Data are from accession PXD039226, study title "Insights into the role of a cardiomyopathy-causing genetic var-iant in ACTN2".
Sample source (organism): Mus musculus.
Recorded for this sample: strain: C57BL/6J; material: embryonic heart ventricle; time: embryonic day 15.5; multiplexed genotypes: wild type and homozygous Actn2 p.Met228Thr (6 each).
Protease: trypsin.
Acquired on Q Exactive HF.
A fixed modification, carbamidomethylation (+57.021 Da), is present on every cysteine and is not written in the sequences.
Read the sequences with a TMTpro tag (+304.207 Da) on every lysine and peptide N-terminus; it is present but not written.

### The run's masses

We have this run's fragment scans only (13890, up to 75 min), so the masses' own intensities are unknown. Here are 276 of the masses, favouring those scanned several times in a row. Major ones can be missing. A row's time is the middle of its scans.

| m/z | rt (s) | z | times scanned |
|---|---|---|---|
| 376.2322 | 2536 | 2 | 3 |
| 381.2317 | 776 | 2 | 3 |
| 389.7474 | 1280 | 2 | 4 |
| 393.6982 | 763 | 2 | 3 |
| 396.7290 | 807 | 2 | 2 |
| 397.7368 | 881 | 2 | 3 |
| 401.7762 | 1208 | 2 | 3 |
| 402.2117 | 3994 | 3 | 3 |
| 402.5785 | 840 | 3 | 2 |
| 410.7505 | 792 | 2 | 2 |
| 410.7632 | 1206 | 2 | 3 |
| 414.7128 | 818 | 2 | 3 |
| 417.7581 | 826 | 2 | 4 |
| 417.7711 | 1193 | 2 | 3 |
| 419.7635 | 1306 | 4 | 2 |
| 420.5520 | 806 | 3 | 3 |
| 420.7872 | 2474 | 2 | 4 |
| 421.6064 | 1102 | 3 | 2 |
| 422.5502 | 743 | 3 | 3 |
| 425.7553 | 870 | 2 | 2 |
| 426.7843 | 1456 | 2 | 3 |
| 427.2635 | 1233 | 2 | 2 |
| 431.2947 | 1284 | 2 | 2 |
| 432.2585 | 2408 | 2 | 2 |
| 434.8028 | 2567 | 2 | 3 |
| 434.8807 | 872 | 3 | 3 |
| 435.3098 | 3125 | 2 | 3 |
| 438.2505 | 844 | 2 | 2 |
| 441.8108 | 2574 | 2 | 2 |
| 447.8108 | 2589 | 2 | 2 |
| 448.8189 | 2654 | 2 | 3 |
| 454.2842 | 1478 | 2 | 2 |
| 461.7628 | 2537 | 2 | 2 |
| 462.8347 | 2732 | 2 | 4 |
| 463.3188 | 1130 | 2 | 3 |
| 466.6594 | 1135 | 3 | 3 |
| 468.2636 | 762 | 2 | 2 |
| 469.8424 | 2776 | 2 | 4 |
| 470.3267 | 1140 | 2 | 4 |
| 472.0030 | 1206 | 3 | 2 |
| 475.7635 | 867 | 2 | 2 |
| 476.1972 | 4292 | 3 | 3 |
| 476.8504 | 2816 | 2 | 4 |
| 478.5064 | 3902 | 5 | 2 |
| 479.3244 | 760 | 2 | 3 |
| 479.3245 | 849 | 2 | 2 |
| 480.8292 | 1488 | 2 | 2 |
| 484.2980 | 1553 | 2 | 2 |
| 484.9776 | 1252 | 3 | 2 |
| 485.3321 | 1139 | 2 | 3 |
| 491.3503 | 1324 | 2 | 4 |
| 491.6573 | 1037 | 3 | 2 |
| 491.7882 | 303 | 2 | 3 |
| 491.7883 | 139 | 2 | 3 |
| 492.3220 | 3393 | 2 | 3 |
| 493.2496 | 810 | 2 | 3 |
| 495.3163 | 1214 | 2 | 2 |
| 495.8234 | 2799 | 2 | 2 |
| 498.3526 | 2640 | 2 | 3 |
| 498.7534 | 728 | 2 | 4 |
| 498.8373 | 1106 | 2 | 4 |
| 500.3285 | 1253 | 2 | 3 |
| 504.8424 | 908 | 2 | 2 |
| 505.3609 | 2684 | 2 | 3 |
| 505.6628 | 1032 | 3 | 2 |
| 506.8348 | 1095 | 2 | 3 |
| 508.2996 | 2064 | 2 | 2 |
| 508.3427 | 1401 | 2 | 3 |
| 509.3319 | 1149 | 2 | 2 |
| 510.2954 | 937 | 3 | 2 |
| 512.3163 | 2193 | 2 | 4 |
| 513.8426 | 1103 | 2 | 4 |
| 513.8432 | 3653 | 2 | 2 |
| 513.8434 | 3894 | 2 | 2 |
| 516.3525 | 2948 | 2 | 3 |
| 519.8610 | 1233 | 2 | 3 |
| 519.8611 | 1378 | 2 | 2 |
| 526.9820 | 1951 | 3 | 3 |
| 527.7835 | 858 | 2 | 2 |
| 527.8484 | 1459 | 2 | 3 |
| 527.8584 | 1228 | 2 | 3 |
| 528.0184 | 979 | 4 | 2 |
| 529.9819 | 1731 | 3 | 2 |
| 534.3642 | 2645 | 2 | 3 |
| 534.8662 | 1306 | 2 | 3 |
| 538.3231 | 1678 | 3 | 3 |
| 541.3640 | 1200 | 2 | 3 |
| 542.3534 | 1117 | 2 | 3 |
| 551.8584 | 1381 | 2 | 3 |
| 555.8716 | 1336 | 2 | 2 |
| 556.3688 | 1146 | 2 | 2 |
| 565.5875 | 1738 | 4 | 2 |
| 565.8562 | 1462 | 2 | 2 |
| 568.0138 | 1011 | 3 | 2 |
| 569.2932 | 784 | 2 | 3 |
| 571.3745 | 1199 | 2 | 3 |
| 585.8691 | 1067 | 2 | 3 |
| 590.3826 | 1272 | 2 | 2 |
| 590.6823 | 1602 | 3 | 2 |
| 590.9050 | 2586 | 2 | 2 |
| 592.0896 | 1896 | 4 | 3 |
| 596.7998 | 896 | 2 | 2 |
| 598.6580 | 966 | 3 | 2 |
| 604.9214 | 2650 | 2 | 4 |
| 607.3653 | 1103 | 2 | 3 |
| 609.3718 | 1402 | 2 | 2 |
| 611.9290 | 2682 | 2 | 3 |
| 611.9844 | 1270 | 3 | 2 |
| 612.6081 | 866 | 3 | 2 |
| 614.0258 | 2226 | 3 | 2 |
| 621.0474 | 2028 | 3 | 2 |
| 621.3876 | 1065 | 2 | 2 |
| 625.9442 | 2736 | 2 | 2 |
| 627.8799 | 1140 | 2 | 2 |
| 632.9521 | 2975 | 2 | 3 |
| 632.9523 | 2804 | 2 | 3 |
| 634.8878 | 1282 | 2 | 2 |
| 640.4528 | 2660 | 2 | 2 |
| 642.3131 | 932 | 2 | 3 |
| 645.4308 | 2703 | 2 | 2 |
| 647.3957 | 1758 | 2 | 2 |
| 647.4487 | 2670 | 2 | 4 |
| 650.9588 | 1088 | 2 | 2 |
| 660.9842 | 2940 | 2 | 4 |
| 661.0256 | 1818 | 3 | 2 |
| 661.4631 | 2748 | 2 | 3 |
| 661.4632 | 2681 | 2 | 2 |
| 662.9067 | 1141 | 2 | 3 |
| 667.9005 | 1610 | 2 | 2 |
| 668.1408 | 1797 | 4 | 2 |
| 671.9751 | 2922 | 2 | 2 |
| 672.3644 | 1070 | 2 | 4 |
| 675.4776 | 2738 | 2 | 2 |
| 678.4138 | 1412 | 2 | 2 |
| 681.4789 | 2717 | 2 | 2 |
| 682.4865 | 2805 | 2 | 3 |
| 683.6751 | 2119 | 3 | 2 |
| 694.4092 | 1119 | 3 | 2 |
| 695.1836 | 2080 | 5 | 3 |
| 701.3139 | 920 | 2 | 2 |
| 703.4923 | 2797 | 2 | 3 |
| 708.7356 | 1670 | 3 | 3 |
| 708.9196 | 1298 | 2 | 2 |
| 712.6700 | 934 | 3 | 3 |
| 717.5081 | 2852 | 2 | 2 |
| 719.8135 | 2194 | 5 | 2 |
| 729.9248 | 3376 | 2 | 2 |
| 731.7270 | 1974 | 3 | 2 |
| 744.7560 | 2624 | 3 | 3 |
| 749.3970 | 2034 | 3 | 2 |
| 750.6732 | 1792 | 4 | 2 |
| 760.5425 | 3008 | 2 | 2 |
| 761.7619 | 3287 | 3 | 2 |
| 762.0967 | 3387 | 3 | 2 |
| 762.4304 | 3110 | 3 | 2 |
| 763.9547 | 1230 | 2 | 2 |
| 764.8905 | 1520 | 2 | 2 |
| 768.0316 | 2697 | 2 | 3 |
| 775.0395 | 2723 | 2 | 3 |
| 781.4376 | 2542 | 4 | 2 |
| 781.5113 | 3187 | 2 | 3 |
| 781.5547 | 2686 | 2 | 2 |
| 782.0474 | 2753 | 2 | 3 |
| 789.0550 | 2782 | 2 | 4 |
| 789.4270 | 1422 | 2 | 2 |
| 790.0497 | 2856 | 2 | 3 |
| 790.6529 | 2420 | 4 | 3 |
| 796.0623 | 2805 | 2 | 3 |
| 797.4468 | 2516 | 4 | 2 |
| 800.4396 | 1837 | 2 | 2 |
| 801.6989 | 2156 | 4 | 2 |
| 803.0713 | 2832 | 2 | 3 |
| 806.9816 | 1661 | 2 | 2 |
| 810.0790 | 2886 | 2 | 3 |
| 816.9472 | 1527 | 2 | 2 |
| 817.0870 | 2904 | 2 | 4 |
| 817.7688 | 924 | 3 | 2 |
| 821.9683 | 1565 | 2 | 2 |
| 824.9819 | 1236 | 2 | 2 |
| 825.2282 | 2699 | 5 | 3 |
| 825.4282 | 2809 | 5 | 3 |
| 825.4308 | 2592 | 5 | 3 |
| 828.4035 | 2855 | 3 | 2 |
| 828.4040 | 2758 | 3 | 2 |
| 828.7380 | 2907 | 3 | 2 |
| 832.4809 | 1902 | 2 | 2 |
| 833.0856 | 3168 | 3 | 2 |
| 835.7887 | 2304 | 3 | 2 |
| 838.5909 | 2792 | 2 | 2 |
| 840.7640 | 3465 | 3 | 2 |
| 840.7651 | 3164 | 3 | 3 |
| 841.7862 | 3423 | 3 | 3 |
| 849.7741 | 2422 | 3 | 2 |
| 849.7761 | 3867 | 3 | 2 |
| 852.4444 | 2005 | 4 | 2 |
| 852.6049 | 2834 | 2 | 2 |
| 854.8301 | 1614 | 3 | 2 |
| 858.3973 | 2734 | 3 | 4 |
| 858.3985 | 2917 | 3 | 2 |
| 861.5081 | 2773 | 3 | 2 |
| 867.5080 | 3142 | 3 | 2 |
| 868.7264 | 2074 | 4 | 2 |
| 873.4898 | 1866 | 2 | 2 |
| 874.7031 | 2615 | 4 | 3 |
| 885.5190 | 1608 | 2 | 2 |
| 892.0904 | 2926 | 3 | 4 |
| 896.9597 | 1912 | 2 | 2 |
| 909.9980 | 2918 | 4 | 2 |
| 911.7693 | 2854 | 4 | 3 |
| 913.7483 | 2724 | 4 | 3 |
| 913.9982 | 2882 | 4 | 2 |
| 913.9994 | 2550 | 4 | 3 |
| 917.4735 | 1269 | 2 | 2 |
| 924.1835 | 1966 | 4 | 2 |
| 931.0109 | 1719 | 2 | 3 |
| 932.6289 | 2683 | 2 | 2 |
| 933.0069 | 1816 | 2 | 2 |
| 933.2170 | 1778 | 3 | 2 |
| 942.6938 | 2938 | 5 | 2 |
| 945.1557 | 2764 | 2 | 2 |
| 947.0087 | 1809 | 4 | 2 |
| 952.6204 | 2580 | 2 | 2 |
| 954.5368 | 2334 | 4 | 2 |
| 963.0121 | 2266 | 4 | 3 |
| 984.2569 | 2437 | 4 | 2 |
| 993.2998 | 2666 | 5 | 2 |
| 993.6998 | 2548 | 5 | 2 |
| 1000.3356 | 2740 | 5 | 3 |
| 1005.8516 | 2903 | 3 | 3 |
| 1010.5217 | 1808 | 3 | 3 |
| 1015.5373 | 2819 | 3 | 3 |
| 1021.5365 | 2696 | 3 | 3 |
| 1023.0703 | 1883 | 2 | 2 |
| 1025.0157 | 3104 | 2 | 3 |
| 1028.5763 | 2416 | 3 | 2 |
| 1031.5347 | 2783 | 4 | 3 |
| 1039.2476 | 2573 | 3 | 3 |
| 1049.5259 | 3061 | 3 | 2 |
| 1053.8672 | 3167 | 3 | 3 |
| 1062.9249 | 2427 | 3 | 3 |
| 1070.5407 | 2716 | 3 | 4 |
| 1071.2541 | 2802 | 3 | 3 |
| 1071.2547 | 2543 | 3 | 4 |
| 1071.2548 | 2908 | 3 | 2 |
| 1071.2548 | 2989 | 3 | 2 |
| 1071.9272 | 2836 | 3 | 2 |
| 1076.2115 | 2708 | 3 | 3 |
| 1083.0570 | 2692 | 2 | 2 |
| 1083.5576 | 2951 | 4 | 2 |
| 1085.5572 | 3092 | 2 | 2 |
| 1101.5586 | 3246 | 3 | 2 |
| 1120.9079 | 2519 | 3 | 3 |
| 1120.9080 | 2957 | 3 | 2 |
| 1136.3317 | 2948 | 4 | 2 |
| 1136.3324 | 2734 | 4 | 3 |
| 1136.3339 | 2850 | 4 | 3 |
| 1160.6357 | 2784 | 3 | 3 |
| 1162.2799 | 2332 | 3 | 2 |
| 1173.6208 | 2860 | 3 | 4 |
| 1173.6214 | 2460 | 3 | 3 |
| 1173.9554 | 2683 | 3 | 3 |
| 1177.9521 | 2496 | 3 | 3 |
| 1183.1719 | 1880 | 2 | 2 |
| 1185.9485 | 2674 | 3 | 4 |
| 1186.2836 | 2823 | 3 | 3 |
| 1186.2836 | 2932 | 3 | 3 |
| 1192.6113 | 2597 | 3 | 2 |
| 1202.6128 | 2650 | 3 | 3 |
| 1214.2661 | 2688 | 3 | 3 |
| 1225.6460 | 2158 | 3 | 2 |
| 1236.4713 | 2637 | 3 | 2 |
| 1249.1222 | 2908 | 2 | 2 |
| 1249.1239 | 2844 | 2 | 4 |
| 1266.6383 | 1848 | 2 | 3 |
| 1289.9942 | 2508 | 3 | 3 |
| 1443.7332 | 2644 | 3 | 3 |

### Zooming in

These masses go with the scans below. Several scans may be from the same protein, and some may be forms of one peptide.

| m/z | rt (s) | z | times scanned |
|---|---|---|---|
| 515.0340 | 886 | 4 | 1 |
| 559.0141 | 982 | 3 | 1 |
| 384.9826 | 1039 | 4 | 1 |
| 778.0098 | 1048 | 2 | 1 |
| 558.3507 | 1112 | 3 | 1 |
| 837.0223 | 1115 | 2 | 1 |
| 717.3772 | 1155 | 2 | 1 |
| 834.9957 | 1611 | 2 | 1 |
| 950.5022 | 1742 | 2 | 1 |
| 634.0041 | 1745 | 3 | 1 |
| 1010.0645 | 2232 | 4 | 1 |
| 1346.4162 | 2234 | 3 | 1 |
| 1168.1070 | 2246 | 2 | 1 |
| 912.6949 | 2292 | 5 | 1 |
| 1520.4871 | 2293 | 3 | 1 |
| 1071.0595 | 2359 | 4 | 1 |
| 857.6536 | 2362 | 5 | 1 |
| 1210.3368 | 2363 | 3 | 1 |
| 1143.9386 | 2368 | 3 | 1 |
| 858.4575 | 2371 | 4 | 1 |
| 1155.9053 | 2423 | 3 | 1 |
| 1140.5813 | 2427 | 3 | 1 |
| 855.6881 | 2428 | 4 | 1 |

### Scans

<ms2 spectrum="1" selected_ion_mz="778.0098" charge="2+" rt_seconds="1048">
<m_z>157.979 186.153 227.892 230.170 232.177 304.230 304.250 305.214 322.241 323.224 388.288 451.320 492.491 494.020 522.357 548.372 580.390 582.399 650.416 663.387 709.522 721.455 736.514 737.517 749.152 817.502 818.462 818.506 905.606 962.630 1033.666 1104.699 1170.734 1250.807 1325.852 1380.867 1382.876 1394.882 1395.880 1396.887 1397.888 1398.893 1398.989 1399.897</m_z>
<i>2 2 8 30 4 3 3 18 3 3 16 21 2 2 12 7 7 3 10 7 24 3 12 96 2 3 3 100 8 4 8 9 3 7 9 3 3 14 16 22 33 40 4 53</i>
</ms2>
Ion assignments:
tag ion: 305.21
y1+: 451.32
y2+: 522.36
y4+: 650.42
a1+: 709.52
y5+: 721.46
b1+: 737.52
y6+: 818.51
b3+: 905.61
b4+: 962.63
b5+: 1033.67
b6+: 1104.70
Top candidate: KPAGAAK
Assignment confidence: secure

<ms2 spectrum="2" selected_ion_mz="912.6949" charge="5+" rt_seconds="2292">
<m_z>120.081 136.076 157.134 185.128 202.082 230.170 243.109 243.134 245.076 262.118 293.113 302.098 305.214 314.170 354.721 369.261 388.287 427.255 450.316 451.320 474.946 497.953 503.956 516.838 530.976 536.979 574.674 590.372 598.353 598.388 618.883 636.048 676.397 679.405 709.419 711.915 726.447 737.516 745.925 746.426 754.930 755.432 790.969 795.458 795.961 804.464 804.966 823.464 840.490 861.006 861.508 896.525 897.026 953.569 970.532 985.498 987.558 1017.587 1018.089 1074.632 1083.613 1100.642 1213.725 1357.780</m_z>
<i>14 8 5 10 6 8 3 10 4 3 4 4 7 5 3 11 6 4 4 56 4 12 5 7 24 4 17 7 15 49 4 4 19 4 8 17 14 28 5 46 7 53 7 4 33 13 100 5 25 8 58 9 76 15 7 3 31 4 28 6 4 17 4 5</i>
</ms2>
Ion assignments:
F immonium: 120.08
Y immonium: 136.08
internal IA-CO: 157.13
internal IA: 185.13
internal NS: 202.08
internal NQ: 243.11
internal LE: 243.13
internal DE: 245.08
internal FN: 262.12
internal YE: 293.11
internal DEG: 302.10
tag ion: 305.21
internal ALE: 314.17
b1++: 369.26
internal IALE: 427.26
y1+: 451.32
b4++: 516.84
b5++: 590.37
y2+: 598.39
b6++: 618.88
b7++: 676.40
y3-NH3+: 709.42
b8++: 711.92
y3+: 726.45
b1+: 737.52
b9-H2O++: 746.43
b9++: 755.43
b10-H2O++: 795.96
b10++: 804.97
y4-NH3+: 823.46
y4+: 840.49
b11++: 861.51
b12++: 897.03
b13++: 953.57
y5-NH3+: 970.53
y5+: 987.56
b14++: 1018.09
b15++: 1074.63
y6-NH3+: 1083.61
y6+: 1100.64
y7+: 1213.73
y9+: 1357.78
Top candidate: KPPTFGDASVIALELLNSGYEFDEGSIIFNQFK
Assignment confidence: secure

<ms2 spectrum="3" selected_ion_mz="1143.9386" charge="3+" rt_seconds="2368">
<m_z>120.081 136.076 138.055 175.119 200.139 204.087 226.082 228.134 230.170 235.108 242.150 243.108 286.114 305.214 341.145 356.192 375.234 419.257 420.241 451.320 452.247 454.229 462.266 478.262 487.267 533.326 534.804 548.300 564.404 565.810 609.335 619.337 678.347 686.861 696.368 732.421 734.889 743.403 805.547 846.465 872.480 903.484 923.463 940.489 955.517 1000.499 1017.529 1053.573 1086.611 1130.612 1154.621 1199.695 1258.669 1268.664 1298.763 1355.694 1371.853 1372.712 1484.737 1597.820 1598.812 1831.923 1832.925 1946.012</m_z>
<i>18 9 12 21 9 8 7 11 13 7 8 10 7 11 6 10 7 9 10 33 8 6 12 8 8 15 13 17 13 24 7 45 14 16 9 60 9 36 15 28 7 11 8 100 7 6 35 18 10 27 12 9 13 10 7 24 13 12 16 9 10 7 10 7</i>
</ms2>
Ion assignments:
F immonium: 120.08
y1+: 175.12
internal IN-CO: 200.14
internal IN: 228.13
internal SF: 235.11
internal LQ: 242.15
internal QN: 243.11
internal NGN: 286.11
tag ion: 305.21
internal NLQ: 356.19
y3+: 375.23
b1+: 419.26
y4+: 462.27
b2+: 548.30
y5+: 609.34
b3+: 619.34
y12++: 678.35
y6+: 696.37
b4+: 732.42
b5+: 846.47
b6+: 903.48
y8-NH3+: 923.46
y8+: 940.49
b7-NH3+: 1000.50
b7+: 1017.53
y9+: 1053.57
b8+: 1130.61
y10+: 1154.62
b9+: 1258.67
y11+: 1268.66
y12+: 1355.69
b10+: 1372.71
y13+: 1484.74
y14+: 1597.82
y14+ isotope: 1598.81
y16+: 1831.92
y16+ isotope: 1832.93
Top candidate: NEAINGNLQNILSFLESNTLPFSFSSLR
Assignment confidence: secure
Likely co-fragmented peptide: DIPNGATLLVGGFGLCGIPENLIGALLK/3 at m/z 1144.32, with y1+ 451.32, b2+ 533.33, y2+ 564.40, y5+ 805.55, b6+ 872.48, b8+ 1086.61, b9+ 1199.70, b10+ 1298.76, y10+ 1371.85

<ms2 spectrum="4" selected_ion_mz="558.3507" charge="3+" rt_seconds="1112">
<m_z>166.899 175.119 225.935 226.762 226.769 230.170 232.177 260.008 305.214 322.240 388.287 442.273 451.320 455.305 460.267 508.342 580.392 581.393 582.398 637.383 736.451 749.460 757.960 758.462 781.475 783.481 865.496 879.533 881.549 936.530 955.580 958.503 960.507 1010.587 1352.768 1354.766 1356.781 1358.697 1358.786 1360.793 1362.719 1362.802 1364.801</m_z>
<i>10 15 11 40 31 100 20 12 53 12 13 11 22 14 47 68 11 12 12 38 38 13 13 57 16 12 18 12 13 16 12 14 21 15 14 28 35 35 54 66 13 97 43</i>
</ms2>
Ion assignments:
tag ion: 305.21
y1+: 451.32
y2+: 508.34
y3+: 637.38
y4+: 736.45
y5+: 865.50
y6+: 936.53
Top candidate: KAEVEGK
Assignment confidence: secure

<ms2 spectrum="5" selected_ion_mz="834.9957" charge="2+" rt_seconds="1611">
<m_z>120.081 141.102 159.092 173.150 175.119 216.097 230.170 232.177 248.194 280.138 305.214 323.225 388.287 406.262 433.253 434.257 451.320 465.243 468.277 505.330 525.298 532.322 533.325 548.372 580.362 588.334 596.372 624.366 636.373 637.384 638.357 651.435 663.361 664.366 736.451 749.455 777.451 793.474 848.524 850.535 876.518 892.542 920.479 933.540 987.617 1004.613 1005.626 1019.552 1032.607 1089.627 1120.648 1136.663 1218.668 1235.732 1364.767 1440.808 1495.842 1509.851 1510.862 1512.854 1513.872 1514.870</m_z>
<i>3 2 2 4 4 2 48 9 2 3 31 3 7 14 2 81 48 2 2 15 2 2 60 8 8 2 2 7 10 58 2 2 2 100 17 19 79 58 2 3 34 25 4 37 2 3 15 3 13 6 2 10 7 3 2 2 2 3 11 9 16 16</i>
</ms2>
Ion assignments:
tag ion: 305.21
a1+: 406.26
b1+: 434.26
y1+: 451.32
a2+: 505.33
b2+: 533.33
y2+: 580.36
a3+: 636.37
y3+: 637.38
b3+: 664.37
y4+: 736.45
a4+: 749.46
b4+: 777.45
y5+: 793.47
a5+: 848.52
b5+: 876.52
y6+: 892.54
b6+: 933.54
y7-H2O+: 987.62
a7+: 1004.61
y7+: 1005.63
b7+: 1032.61
b8+: 1089.63
y8+: 1136.66
b9+: 1218.67
y9+: 1235.73
Top candidate: EVMIVGVGEK
Assignment confidence: secure

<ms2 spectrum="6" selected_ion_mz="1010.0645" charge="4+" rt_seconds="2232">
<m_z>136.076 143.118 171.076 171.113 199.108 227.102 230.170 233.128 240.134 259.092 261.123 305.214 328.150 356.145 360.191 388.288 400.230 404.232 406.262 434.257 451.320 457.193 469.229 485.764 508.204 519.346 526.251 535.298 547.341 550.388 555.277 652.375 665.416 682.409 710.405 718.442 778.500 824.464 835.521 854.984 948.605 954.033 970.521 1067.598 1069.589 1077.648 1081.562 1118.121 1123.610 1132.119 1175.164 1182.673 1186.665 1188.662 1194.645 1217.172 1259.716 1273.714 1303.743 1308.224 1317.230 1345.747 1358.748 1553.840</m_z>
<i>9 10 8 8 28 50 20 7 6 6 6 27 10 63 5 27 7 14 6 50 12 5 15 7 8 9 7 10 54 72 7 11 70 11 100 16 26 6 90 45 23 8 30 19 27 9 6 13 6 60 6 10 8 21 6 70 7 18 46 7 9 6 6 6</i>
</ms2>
Ion assignments:
Y immonium: 136.08
internal LG-CO: 143.12
internal LG: 171.11
internal PT: 199.11
internal PE: 227.10
internal YP-CO: 233.13
internal EE: 259.09
internal YP: 261.12
tag ion: 305.21
internal TPE: 328.15
internal PEE: 356.15
internal PYV: 360.19
a1+: 406.26
b1+: 434.26
internal TPEE: 457.19
internal PEEL: 469.23
a2+: 519.35
internal PEELG: 526.25
b2+: 547.34
y2+: 550.39
internal PTLNE: 555.28
y9++: 652.38
y3+: 665.42
a3+: 682.41
b3+: 710.41
internal GLDK: 718.44
y4+: 778.50
y5+: 835.52
b11++: 854.98
y6+: 948.61
b13++: 954.03
b5+: 970.52
b15++: 1067.60
b6+: 1069.59
y7+: 1077.65
b16-NH3++: 1123.61
b16++: 1132.12
b7+: 1182.67
b17++: 1188.66
b18++: 1217.17
b19++: 1273.71
y9+: 1303.74
b20-H2O++: 1308.22
b20++: 1317.23
b21-H2O++: 1358.75
Top candidate: EIYPYVIQELRPTLNELGISTPEELGLDKV
Assignment confidence: secure

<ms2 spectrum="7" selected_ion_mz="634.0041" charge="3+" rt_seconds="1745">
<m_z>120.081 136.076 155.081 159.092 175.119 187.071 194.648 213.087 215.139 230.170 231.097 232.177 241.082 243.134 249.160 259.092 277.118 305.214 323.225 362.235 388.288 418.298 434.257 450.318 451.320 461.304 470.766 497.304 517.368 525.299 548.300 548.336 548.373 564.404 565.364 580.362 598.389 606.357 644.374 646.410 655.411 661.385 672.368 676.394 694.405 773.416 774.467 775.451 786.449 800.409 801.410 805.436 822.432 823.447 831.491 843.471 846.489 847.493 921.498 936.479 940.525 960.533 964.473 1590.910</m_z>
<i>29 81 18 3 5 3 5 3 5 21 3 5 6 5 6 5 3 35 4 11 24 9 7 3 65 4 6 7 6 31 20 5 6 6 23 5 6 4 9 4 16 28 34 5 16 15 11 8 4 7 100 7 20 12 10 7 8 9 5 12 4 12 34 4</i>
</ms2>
Ion assignments:
F immonium: 120.08
Y immonium: 136.08
internal IE-CO: 215.14
internal EE-CO: 231.10
internal EE-H2O: 241.08
internal IE: 243.13
internal EE: 259.09
internal FE: 277.12
tag ion: 305.21
b1+: 362.24
y1+: 451.32
a2+: 497.30
b2+: 525.30
y2-NH3+: 548.34
y2+: 565.36
a3+: 644.37
b3+: 672.37
y3-H2O+: 676.39
y3+: 694.41
a4+: 773.42
b4+: 801.41
y4-H2O+: 805.44
y4+: 823.45
a5+: 936.48
b5+: 964.47
Top candidate: GYFEYIEENK
Assignment confidence: secure

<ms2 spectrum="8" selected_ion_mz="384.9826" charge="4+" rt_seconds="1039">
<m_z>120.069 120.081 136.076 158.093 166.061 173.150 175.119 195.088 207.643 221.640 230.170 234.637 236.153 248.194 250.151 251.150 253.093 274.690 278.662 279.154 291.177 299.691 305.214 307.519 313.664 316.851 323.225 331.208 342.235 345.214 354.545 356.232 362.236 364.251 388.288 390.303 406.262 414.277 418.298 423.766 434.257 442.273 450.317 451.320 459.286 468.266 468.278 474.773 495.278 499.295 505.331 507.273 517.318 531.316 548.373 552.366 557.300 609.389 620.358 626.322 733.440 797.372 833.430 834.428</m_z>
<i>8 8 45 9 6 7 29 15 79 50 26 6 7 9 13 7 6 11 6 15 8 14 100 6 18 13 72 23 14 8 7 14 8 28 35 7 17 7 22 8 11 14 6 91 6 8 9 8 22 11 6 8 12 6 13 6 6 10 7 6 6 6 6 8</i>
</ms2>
Ion assignments:
Y immonium: 136.08
y2++: 274.69
b2-NH3++: 291.18
b2++: 299.69
tag ion: 305.21
b3++: 356.23
y1+: 451.32
b5++: 495.28
y2+: 548.37
Top candidate: RHLYDPK
Assignment confidence: probable
Other possibilities: HRLYDPK [outside chance]
The peaks leave doubt about the order of one residue pair.

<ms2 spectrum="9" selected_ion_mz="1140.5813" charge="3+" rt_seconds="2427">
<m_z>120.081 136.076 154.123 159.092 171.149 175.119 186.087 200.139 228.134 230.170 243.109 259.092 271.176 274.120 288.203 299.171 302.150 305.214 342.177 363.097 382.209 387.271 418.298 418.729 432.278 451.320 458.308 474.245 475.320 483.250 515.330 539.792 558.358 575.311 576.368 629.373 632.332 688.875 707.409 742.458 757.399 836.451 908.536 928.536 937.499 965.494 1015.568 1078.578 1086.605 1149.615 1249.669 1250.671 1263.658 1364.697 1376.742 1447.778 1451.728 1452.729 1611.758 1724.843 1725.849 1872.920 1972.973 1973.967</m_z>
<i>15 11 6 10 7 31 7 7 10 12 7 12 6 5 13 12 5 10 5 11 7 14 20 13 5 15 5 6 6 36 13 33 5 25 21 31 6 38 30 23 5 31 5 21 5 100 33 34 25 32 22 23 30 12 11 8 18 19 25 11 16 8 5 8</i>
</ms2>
Ion assignments:
F immonium: 120.08
Y immonium: 136.08
W immonium: 159.09
y1+: 175.12
internal AN: 186.09
internal NL-CO: 200.14
internal NL: 228.13
internal NGA: 243.11
internal EE: 259.09
y2-NH3+: 271.18
internal LC: 274.12
y2+: 288.20
internal LAN: 299.17
tag ion: 305.21
internal NGAV: 342.18
internal CSD: 363.10
y3+: 387.27
b1+: 418.30
y4+: 458.31
b2+: 475.32
y5+: 515.33
b3-H2O+: 558.36
b3+: 576.37
y6+: 629.37
b4+: 707.41
y7+: 742.46
b5+: 836.45
y8+: 928.54
a6+: 937.50
b6+: 965.49
y9+: 1015.57
b7+: 1078.58
y10+: 1086.61
b8+: 1149.62
y11+: 1249.67
y11+ isotope: 1250.67
b9+: 1263.66
y12+: 1364.70
b10+: 1376.74
b11+: 1447.78
y13+: 1451.73
y13+ isotope: 1452.73
y14+: 1611.76
y15+: 1724.84
y15+ isotope: 1725.85
y17+: 1972.97
y17+ isotope: 1973.97
Top candidate: LGTMEELANLATFLCSDYASWINGAVIR
Assignment confidence: secure

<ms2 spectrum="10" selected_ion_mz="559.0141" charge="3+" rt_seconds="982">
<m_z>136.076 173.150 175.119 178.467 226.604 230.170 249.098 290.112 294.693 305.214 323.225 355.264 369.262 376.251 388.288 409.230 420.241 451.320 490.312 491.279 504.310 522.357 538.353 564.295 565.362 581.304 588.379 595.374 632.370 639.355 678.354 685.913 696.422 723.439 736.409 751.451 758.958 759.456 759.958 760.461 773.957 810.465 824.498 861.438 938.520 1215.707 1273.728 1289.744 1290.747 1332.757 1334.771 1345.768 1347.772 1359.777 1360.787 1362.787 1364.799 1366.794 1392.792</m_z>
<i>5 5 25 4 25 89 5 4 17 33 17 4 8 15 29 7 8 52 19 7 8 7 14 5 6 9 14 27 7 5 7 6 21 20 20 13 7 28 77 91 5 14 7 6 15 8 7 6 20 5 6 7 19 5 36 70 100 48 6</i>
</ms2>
Ion assignments:
tag ion: 305.21
b1++: 369.26
y1+: 451.32
b3++: 490.31
y2+: 538.35
y3+: 595.37
y4+: 696.42
y5+: 810.47
y6+: 938.52
Top candidate: KQNTGSK
Assignment confidence: probable

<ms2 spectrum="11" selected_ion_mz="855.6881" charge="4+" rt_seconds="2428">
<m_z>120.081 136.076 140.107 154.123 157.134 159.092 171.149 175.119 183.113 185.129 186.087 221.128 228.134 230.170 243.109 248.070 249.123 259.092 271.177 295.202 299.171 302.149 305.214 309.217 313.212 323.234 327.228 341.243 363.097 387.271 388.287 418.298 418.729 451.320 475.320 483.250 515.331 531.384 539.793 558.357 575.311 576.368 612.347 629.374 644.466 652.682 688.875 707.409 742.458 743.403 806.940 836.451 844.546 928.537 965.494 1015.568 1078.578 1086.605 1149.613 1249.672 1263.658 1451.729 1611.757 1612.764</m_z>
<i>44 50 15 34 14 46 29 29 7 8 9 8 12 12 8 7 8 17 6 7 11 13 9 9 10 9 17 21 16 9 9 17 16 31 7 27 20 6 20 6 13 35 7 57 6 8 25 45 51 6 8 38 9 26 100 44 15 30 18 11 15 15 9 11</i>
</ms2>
Same neutral mass as scan 9, at another charge and at about the same time. Shared peaks include scan 9's y6+, y7+, y8+, y9+, y10+, y11+, y13+ and y14+.
Ion assignments:
F immonium: 120.08
Y immonium: 136.08
internal LA-CO: 157.13
W immonium: 159.09
y1+: 175.12
internal LA: 185.13
internal AN: 186.09
internal TF-CO: 221.13
internal NL: 228.13
internal NGA: 243.11
internal CS: 248.07
internal TF: 249.12
internal EE: 259.09
y2-NH3+: 271.18
internal LAN: 299.17
tag ion: 305.21
internal CSD: 363.10
y3+: 387.27
b1+: 418.30
b2+: 475.32
y5+: 515.33
b3-H2O+: 558.36
b3+: 576.37
y6-NH3+: 612.35
y6+: 629.37
b4+: 707.41
y7+: 742.46
b5+: 836.45
y8+: 928.54
b6+: 965.49
y9+: 1015.57
b7+: 1078.58
y10+: 1086.61
b8+: 1149.61
y11+: 1249.67
b9+: 1263.66
y13+: 1451.73
y14+: 1611.76
y14+ isotope: 1612.76
Top candidate: LGTMEELANLATFLCSDYASWINGAVIR
Assignment confidence: secure

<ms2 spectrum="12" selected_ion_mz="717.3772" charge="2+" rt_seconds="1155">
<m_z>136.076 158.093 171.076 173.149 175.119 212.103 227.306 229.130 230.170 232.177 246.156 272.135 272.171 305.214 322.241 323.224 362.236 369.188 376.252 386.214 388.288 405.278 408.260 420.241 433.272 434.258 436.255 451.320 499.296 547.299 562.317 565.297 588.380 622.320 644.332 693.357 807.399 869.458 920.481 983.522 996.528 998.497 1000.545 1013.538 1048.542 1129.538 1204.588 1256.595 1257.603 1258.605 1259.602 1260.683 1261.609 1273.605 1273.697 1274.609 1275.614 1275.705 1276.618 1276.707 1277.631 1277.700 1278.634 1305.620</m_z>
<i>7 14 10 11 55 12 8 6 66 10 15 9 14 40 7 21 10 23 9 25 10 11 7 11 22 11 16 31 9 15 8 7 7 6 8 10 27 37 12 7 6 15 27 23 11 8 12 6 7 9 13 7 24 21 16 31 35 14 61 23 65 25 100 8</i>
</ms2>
Ion assignments:
y1-NH3+: 158.09
y1+: 175.12
y2-NH3+: 272.14
tag ion: 305.21
y3-NH3+: 369.19
y3+: 386.21
a1+: 408.26
b1+: 436.26
b2+: 565.30
b3+: 622.32
b4+: 693.36
b5+: 807.40
y8+: 869.46
b6+: 920.48
y9+: 998.50
b7+: 1048.54
Top candidate: MEGANIQPNR
Assignment confidence: secure

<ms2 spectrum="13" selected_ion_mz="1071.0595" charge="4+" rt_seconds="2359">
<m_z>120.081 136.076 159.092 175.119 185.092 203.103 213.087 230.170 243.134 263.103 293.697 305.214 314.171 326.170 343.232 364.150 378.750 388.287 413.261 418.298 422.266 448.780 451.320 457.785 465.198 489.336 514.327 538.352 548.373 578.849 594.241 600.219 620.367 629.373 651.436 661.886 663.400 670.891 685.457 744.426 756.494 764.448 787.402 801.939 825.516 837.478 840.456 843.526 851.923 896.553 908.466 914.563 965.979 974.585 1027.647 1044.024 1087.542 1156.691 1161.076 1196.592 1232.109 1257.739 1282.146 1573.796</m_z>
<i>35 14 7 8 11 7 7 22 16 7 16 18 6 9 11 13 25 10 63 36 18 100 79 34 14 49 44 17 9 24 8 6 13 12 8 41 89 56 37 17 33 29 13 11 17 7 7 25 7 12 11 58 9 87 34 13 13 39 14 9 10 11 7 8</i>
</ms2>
Ion assignments:
F immonium: 120.08
internal PD-CO: 185.09
internal TT: 203.10
internal PD: 213.09
internal LE: 243.13
internal FD: 263.10
tag ion: 305.21
internal ALE: 314.17
internal TFD: 364.15
b1+: 418.30
y1+: 451.32
internal TTFD: 465.20
b2+: 489.34
y3+: 663.40
b4+: 685.46
b5+: 756.49
y4+: 764.45
y12++: 787.40
b6-H2O+: 825.52
b6+: 843.53
y13++: 851.92
b7-H2O+: 896.55
y14++: 908.47
b7+: 914.56
y15++: 965.98
y6+: 974.59
b8+: 1027.65
y17++: 1044.02
y18++: 1087.54
b9+: 1156.69
y19++: 1161.08
y20++: 1196.59
y21++: 1232.11
b10+: 1257.74
y12+: 1573.80
Top candidate: IAPVASALETTFDVVAAFSGVDLEGGTCSHPLTPDK
Assignment confidence: secure

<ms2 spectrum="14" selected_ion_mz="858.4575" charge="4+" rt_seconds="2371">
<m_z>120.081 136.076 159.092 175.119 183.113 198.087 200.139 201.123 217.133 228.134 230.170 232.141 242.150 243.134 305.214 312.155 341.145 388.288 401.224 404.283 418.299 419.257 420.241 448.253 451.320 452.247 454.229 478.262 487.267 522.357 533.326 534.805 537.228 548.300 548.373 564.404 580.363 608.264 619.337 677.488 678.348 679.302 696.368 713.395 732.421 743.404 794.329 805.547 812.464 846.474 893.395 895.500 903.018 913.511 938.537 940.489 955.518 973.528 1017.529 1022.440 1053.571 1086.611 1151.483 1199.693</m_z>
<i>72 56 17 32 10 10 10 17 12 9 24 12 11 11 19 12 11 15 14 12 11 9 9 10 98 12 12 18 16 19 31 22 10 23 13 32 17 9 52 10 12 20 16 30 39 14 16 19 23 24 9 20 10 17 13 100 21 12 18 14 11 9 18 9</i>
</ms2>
Ion assignments:
F immonium: 120.08
y1+: 175.12
tag ion: 305.21
b1+: 419.26
b2+: 548.30
b3+: 619.34
y12++: 678.35
y6+: 696.37
b4+: 732.42
y8+: 940.49
b7+: 1017.53
y9+: 1053.57
Top candidate: NEAINGNLQNILSFLESNTLPFSFSSLR isolated at M+1
Assignment confidence: probable

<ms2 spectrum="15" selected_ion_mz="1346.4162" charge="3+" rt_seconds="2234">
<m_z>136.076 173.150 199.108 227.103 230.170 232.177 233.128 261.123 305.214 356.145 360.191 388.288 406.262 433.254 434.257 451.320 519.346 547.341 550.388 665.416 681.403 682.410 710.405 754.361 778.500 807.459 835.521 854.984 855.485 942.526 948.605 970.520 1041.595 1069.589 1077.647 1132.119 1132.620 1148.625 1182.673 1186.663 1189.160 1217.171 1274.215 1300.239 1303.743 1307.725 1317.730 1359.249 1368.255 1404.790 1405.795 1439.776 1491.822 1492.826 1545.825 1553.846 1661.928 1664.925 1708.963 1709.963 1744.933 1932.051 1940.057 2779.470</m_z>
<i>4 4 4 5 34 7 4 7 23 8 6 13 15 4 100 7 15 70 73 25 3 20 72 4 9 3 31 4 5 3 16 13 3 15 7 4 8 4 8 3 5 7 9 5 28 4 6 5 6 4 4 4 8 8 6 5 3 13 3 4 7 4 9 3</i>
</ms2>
Same neutral mass as scan 6, in a different charge state and at about the same time. Recurring here: that scan's b18++, y2+, y3+, y4+, y5+, y6+, y7+ and y9+.
Ion assignments:
Y immonium: 136.08
internal PT: 199.11
internal PE: 227.10
internal YP-CO: 233.13
internal YP: 261.12
tag ion: 305.21
internal PEE: 356.15
internal PYV: 360.19
a1+: 406.26
b1+: 434.26
a2+: 519.35
b2+: 547.34
y2+: 550.39
y3+: 665.42
a3+: 682.41
b3+: 710.41
y4+: 778.50
b4+: 807.46
y5+: 835.52
b11++: 854.98
b11++ isotope: 855.49
a5+: 942.53
y6+: 948.61
b5+: 970.52
a6+: 1041.60
b6+: 1069.59
y7+: 1077.65
b16++: 1132.12
b16++ isotope: 1132.62
b7+: 1182.67
b18++: 1217.17
y9+: 1303.74
b21-NH3++: 1359.25
y10+: 1404.79
y10+ isotope: 1405.80
b9+: 1439.78
y11+: 1491.82
y11+ isotope: 1492.83
y13+: 1661.93
b11+: 1708.96
b11+ isotope: 1709.96
Top candidate: EIYPYVIQELRPTLNELGISTPEELGLDKV
Assignment confidence: secure

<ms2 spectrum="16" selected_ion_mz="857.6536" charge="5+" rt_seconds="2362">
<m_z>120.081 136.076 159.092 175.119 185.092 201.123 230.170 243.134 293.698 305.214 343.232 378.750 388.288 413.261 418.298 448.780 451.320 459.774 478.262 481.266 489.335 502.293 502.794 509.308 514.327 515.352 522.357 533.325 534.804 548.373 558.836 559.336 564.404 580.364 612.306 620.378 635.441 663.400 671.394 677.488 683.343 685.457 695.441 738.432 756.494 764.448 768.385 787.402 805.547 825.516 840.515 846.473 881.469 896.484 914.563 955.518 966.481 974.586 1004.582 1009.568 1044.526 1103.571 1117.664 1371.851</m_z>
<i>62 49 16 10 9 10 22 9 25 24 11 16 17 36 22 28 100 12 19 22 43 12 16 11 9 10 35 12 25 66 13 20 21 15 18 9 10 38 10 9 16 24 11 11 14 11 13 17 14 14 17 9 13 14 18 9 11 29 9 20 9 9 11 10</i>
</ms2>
Ion assignments:
F immonium: 120.08
tag ion: 305.21
b1+: 418.30
y1+: 451.32
b2+: 489.34
y3+: 663.40
b4+: 685.46
b5+: 756.49
y4+: 764.45
y12++: 787.40
b6-H2O+: 825.52
b7+: 914.56
y6+: 974.59
Top candidate: IAPVASALETTFDVVAAFSGVDLEGGTCSHPLTPDK isolated at M+3
Assignment confidence: probable

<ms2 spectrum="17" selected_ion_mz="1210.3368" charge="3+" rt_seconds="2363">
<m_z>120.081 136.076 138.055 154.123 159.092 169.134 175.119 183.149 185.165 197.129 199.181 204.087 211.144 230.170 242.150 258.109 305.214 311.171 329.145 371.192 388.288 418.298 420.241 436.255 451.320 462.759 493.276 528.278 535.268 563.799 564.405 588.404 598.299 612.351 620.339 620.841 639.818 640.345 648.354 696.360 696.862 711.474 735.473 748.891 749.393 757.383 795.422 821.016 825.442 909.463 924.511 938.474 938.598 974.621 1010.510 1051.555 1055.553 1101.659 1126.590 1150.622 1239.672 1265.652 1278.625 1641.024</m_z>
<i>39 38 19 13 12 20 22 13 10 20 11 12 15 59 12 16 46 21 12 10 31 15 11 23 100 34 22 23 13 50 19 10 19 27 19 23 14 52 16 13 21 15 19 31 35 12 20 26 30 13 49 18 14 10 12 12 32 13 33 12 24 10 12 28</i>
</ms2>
Ion assignments:
F immonium: 120.08
Y immonium: 136.08
tag ion: 305.21
b1+: 436.26
y1+: 451.32
b2+: 493.28
y2+: 564.41
a3+: 612.35
b3+: 640.35
y3+: 711.47
b6+: 938.47
y5+: 938.60
b7+: 1051.56
y6+: 1101.66
b8+: 1150.62
b9+: 1265.65
Top candidate: MGFPSNIVDSAAEN[+0.9840]MIKLYNLFLK
Assignment confidence: uncertain
Other possibilities: MGFPSNIVDSAAENMIKLYNLFLK isolated at M+1 [outside chance]
The extra dalton could be deamidation or an isotope peak.

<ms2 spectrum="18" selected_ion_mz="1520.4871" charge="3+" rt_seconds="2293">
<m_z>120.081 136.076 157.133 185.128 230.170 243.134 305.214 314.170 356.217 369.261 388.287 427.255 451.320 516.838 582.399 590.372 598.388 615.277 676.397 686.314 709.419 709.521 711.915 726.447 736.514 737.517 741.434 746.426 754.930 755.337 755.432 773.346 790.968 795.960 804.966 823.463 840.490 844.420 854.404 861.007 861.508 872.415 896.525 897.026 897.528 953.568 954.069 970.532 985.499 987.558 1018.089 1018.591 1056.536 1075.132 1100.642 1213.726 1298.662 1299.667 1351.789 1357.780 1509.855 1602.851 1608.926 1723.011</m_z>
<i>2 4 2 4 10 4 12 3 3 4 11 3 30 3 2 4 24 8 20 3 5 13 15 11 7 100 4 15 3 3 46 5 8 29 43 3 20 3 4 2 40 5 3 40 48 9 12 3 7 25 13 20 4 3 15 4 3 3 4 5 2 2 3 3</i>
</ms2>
Same neutral mass as scan 2, in a different charge state and at about the same time. The peaks in common include that scan's y1+, y2+, y3+, y4+, y5+, y6+, y7+ and y9+.
Ion assignments:
F immonium: 120.08
Y immonium: 136.08
internal IA-CO: 157.13
internal IA: 185.13
internal LE: 243.13
tag ion: 305.21
internal ALE: 314.17
internal LEL: 356.22
b1++: 369.26
internal IALE: 427.26
y1+: 451.32
b4++: 516.84
b5++: 590.37
y2+: 598.39
internal PPTFGD: 615.28
b7++: 676.40
y3-NH3+: 709.42
a1+: 709.52
b8++: 711.92
y3+: 726.45
b1+: 737.52
b9-H2O++: 746.43
b9++: 755.43
b10-H2O++: 795.96
b10++: 804.97
y4-NH3+: 823.46
y4+: 840.49
b11++: 861.51
b12++: 897.03
b12++ isotope: 897.53
b13++: 953.57
b13++ isotope: 954.07
y5-NH3+: 970.53
y5+: 987.56
b14++: 1018.09
b14++ isotope: 1018.59
y6+: 1100.64
y7+: 1213.73
b7+: 1351.79
y9+: 1357.78
b9+: 1509.86
b10+: 1608.93
Top candidate: KPPTFGDASVIALELLNSGYEFDEGSIIFNQFK
Assignment confidence: secure

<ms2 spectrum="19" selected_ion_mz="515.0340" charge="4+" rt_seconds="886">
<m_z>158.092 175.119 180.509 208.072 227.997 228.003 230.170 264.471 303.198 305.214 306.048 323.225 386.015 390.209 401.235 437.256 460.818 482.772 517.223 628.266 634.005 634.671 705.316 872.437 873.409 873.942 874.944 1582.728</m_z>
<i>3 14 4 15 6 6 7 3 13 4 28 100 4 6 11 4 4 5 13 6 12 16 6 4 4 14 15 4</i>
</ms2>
Ion assignments: no assignments
Top candidate: not identified

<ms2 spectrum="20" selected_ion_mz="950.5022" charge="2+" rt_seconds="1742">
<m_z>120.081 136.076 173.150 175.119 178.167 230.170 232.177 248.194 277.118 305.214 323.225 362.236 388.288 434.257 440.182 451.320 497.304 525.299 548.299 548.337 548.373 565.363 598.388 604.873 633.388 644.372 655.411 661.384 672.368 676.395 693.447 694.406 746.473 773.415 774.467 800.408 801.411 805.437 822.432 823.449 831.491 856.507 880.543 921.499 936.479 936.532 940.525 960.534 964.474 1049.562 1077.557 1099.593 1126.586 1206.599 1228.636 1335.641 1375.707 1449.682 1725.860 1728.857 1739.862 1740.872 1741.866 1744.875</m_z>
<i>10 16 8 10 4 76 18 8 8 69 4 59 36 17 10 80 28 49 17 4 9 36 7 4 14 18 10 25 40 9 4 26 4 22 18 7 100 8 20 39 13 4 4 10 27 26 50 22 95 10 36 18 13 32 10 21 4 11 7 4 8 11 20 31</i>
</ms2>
The same neutral mass as scan 7, at another charge and at about the same time. Shared peaks include that scan's b2+, b3+, b4+, b5+, y1+, y2+, y3+ and y4+.
Ion assignments:
F immonium: 120.08
Y immonium: 136.08
internal FE: 277.12
tag ion: 305.21
b1+: 362.24
internal YFE: 440.18
y1+: 451.32
a2+: 497.30
b2+: 525.30
y2-NH3+: 548.34
y2+: 565.36
a3+: 644.37
b3+: 672.37
y3-H2O+: 676.40
y3+: 694.41
a4+: 773.42
b4+: 801.41
y4-H2O+: 805.44
y4+: 823.45
a5+: 936.48
y5+: 936.53
b5+: 964.47
a6+: 1049.56
b6+: 1077.56
y6+: 1099.59
b7+: 1206.60
y7+: 1228.64
b8+: 1335.64
y8+: 1375.71
b9+: 1449.68
Top candidate: GYFEYIEENK
Assignment confidence: secure

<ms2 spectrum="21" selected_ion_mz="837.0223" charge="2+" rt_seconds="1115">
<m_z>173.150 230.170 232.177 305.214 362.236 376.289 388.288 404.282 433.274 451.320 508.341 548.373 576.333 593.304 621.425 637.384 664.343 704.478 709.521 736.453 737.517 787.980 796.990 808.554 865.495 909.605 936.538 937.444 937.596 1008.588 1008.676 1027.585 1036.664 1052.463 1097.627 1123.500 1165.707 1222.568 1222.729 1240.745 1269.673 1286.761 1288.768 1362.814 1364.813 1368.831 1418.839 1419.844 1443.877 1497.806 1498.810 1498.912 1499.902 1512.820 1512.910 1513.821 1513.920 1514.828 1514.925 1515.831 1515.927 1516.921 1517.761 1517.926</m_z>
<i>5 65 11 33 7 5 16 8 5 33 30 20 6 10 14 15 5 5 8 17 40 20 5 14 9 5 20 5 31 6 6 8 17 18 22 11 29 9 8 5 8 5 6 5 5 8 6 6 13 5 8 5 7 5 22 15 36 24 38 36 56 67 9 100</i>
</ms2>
Same neutral mass as scan 4, at another charge and at about the same time. Shared peaks include scan 4's y1+, y2+, y3+, y4+, y5+ and y6+.
Ion assignments:
tag ion: 305.21
y1+: 451.32
y2+: 508.34
y3+: 637.38
a1+: 709.52
y4+: 736.45
b1+: 737.52
b2+: 808.55
y5+: 865.50
a3+: 909.61
y6+: 936.54
b3+: 937.60
a4+: 1008.68
b4+: 1036.66
b5+: 1165.71
b6+: 1222.73
Top candidate: KAEVEGK
Assignment confidence: secure

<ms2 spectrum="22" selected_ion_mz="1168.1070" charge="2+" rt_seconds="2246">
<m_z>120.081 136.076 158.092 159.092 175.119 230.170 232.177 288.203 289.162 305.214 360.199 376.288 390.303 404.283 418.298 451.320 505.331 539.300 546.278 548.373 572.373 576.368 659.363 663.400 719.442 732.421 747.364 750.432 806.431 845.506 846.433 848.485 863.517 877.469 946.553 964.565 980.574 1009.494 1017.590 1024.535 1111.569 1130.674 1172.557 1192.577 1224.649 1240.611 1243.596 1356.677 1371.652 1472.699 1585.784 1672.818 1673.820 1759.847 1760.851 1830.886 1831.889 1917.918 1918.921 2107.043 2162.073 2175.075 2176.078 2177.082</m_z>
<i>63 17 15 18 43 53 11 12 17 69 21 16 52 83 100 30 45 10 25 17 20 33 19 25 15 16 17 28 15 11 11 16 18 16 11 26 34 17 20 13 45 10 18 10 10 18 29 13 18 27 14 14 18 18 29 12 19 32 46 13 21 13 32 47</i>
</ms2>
Ion assignments:
F immonium: 120.08
y1-NH3+: 158.09
W immonium: 159.09
y1+: 175.12
y3+: 289.16
tag ion: 305.21
y4+: 360.20
a1+: 390.30
b1+: 418.30
b2+: 505.33
y5+: 546.28
a3+: 548.37
b3+: 576.37
y6+: 659.36
b4+: 663.40
b5-H2O+: 732.42
b5+: 750.43
y7+: 806.43
b6-H2O+: 845.51
b6+: 863.52
y8+: 877.47
b7-H2O+: 946.55
b7+: 964.57
y9+: 1024.54
y10+: 1111.57
b9+: 1224.65
y11+: 1240.61
y12+: 1371.65
y13+: 1472.70
y14+: 1585.78
y15+: 1672.82
y15+ isotope: 1673.82
y16+: 1759.85
y16+ isotope: 1760.85
y17+: 1830.89
y17+ isotope: 1831.89
y18+: 1917.92
y18+ isotope: 1918.92
Top candidate: LSASSLTMESFAFLWAGGR
Assignment confidence: secure

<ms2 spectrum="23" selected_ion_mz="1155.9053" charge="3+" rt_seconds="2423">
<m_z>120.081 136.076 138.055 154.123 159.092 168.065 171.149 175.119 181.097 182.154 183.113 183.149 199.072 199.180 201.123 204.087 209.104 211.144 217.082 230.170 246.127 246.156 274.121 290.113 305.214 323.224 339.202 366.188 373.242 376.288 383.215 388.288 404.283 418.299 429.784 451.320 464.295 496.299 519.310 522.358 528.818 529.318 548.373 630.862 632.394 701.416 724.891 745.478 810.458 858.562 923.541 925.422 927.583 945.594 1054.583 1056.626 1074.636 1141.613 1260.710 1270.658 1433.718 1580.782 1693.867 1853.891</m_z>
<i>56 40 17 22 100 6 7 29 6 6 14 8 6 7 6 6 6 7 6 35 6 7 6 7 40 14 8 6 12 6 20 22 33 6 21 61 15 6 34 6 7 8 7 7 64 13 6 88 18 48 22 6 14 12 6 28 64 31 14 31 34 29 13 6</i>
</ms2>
Ion assignments: no assignments
Top candidate: no peptide assigned

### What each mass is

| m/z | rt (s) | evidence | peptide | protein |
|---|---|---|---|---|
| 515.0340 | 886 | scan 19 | unlabelled | - |
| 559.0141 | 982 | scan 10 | KQNTGSK | Hnrnpu |
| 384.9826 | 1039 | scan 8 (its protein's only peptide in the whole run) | RHLYDPK | Cnn1 (or a close relative) (rests on one peptide) |
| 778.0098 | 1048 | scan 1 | KPAGAAK | H1-3 (or a close relative) |
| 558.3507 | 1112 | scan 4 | KAEVEGK | Hnrnpu |
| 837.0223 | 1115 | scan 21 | KAEVEGK | Hnrnpu |
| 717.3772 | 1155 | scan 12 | MEGANIQPNR | Lrpprc |
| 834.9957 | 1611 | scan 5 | EVMIVGVGEK | Atp5f1c |
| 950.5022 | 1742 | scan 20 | GYFEYIEENK | Hnrnpu |
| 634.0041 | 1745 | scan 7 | GYFEYIEENK | Hnrnpu |
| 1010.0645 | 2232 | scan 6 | EIYPYVIQELRPTLNELGISTPEELGLDKV | Cox5a |
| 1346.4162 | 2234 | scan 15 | EIYPYVIQELRPTLNELGISTPEELGLDKV | Cox5a |
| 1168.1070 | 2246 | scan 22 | LSASSLTMESFAFLWAGGR | Hnrnpu |
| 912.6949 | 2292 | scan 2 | KPPTFGDASVIALELLNSGYEFDEGSIIFNQFK | Atp5f1c |
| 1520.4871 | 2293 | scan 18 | KPPTFGDASVIALELLNSGYEFDEGSIIFNQFK | Atp5f1c |
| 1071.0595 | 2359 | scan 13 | IAPVASALETTFDVVAAFSGVDLEGGTCSHPLTPDK | Iars2 |
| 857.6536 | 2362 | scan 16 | IAPVASALETTFDVVAAFSGVDLEGGTCSHPLTPDK isolated at M+3 | Iars2 |
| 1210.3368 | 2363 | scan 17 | MGFPSNIVDSAAEN[+0.9840]MIKLYNLFLK (uncertain) | Sucla2 |
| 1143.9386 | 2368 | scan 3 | NEAINGNLQNILSFLESNTLPFSFSSLR | Lrpprc |
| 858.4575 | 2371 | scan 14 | NEAINGNLQNILSFLESNTLPFSFSSLR isolated at M+1 | Lrpprc |
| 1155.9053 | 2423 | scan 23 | unlabelled | - |
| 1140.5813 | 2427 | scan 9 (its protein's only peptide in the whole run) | LGTMEELANLATFLCSDYASWINGAVIR | Decr1 (rests on one peptide) |
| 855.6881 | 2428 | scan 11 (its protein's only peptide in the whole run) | LGTMEELANLATFLCSDYASWINGAVIR | Decr1 (rests on one peptide) |

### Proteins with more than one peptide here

- Scans 2, 5 and 18: 2 peptides of ATP synthase F(1) complex subunit gamma, mitochondrial (Atp5f1c, Q91VR2). These scans cover residues 127-136 and 159-191 of its 298 residues.
- Scans 3, 12 and 14: 2 peptides of Leucine-rich PPR motif-containing protein, mitochondrial (Lrpprc, Q6PB66). These scans cover residues 187-196 and 513-540 of its 1392 residues.
- Scans 4, 7, 10, 20, 21 and 22: 4 peptides of Heterogeneous nuclear ribonucleoprotein U (Hnrnpu, Q8VEK3). These scans cover residues 232-241, 282-300, 596-602 and 658-664 of its 800 residues.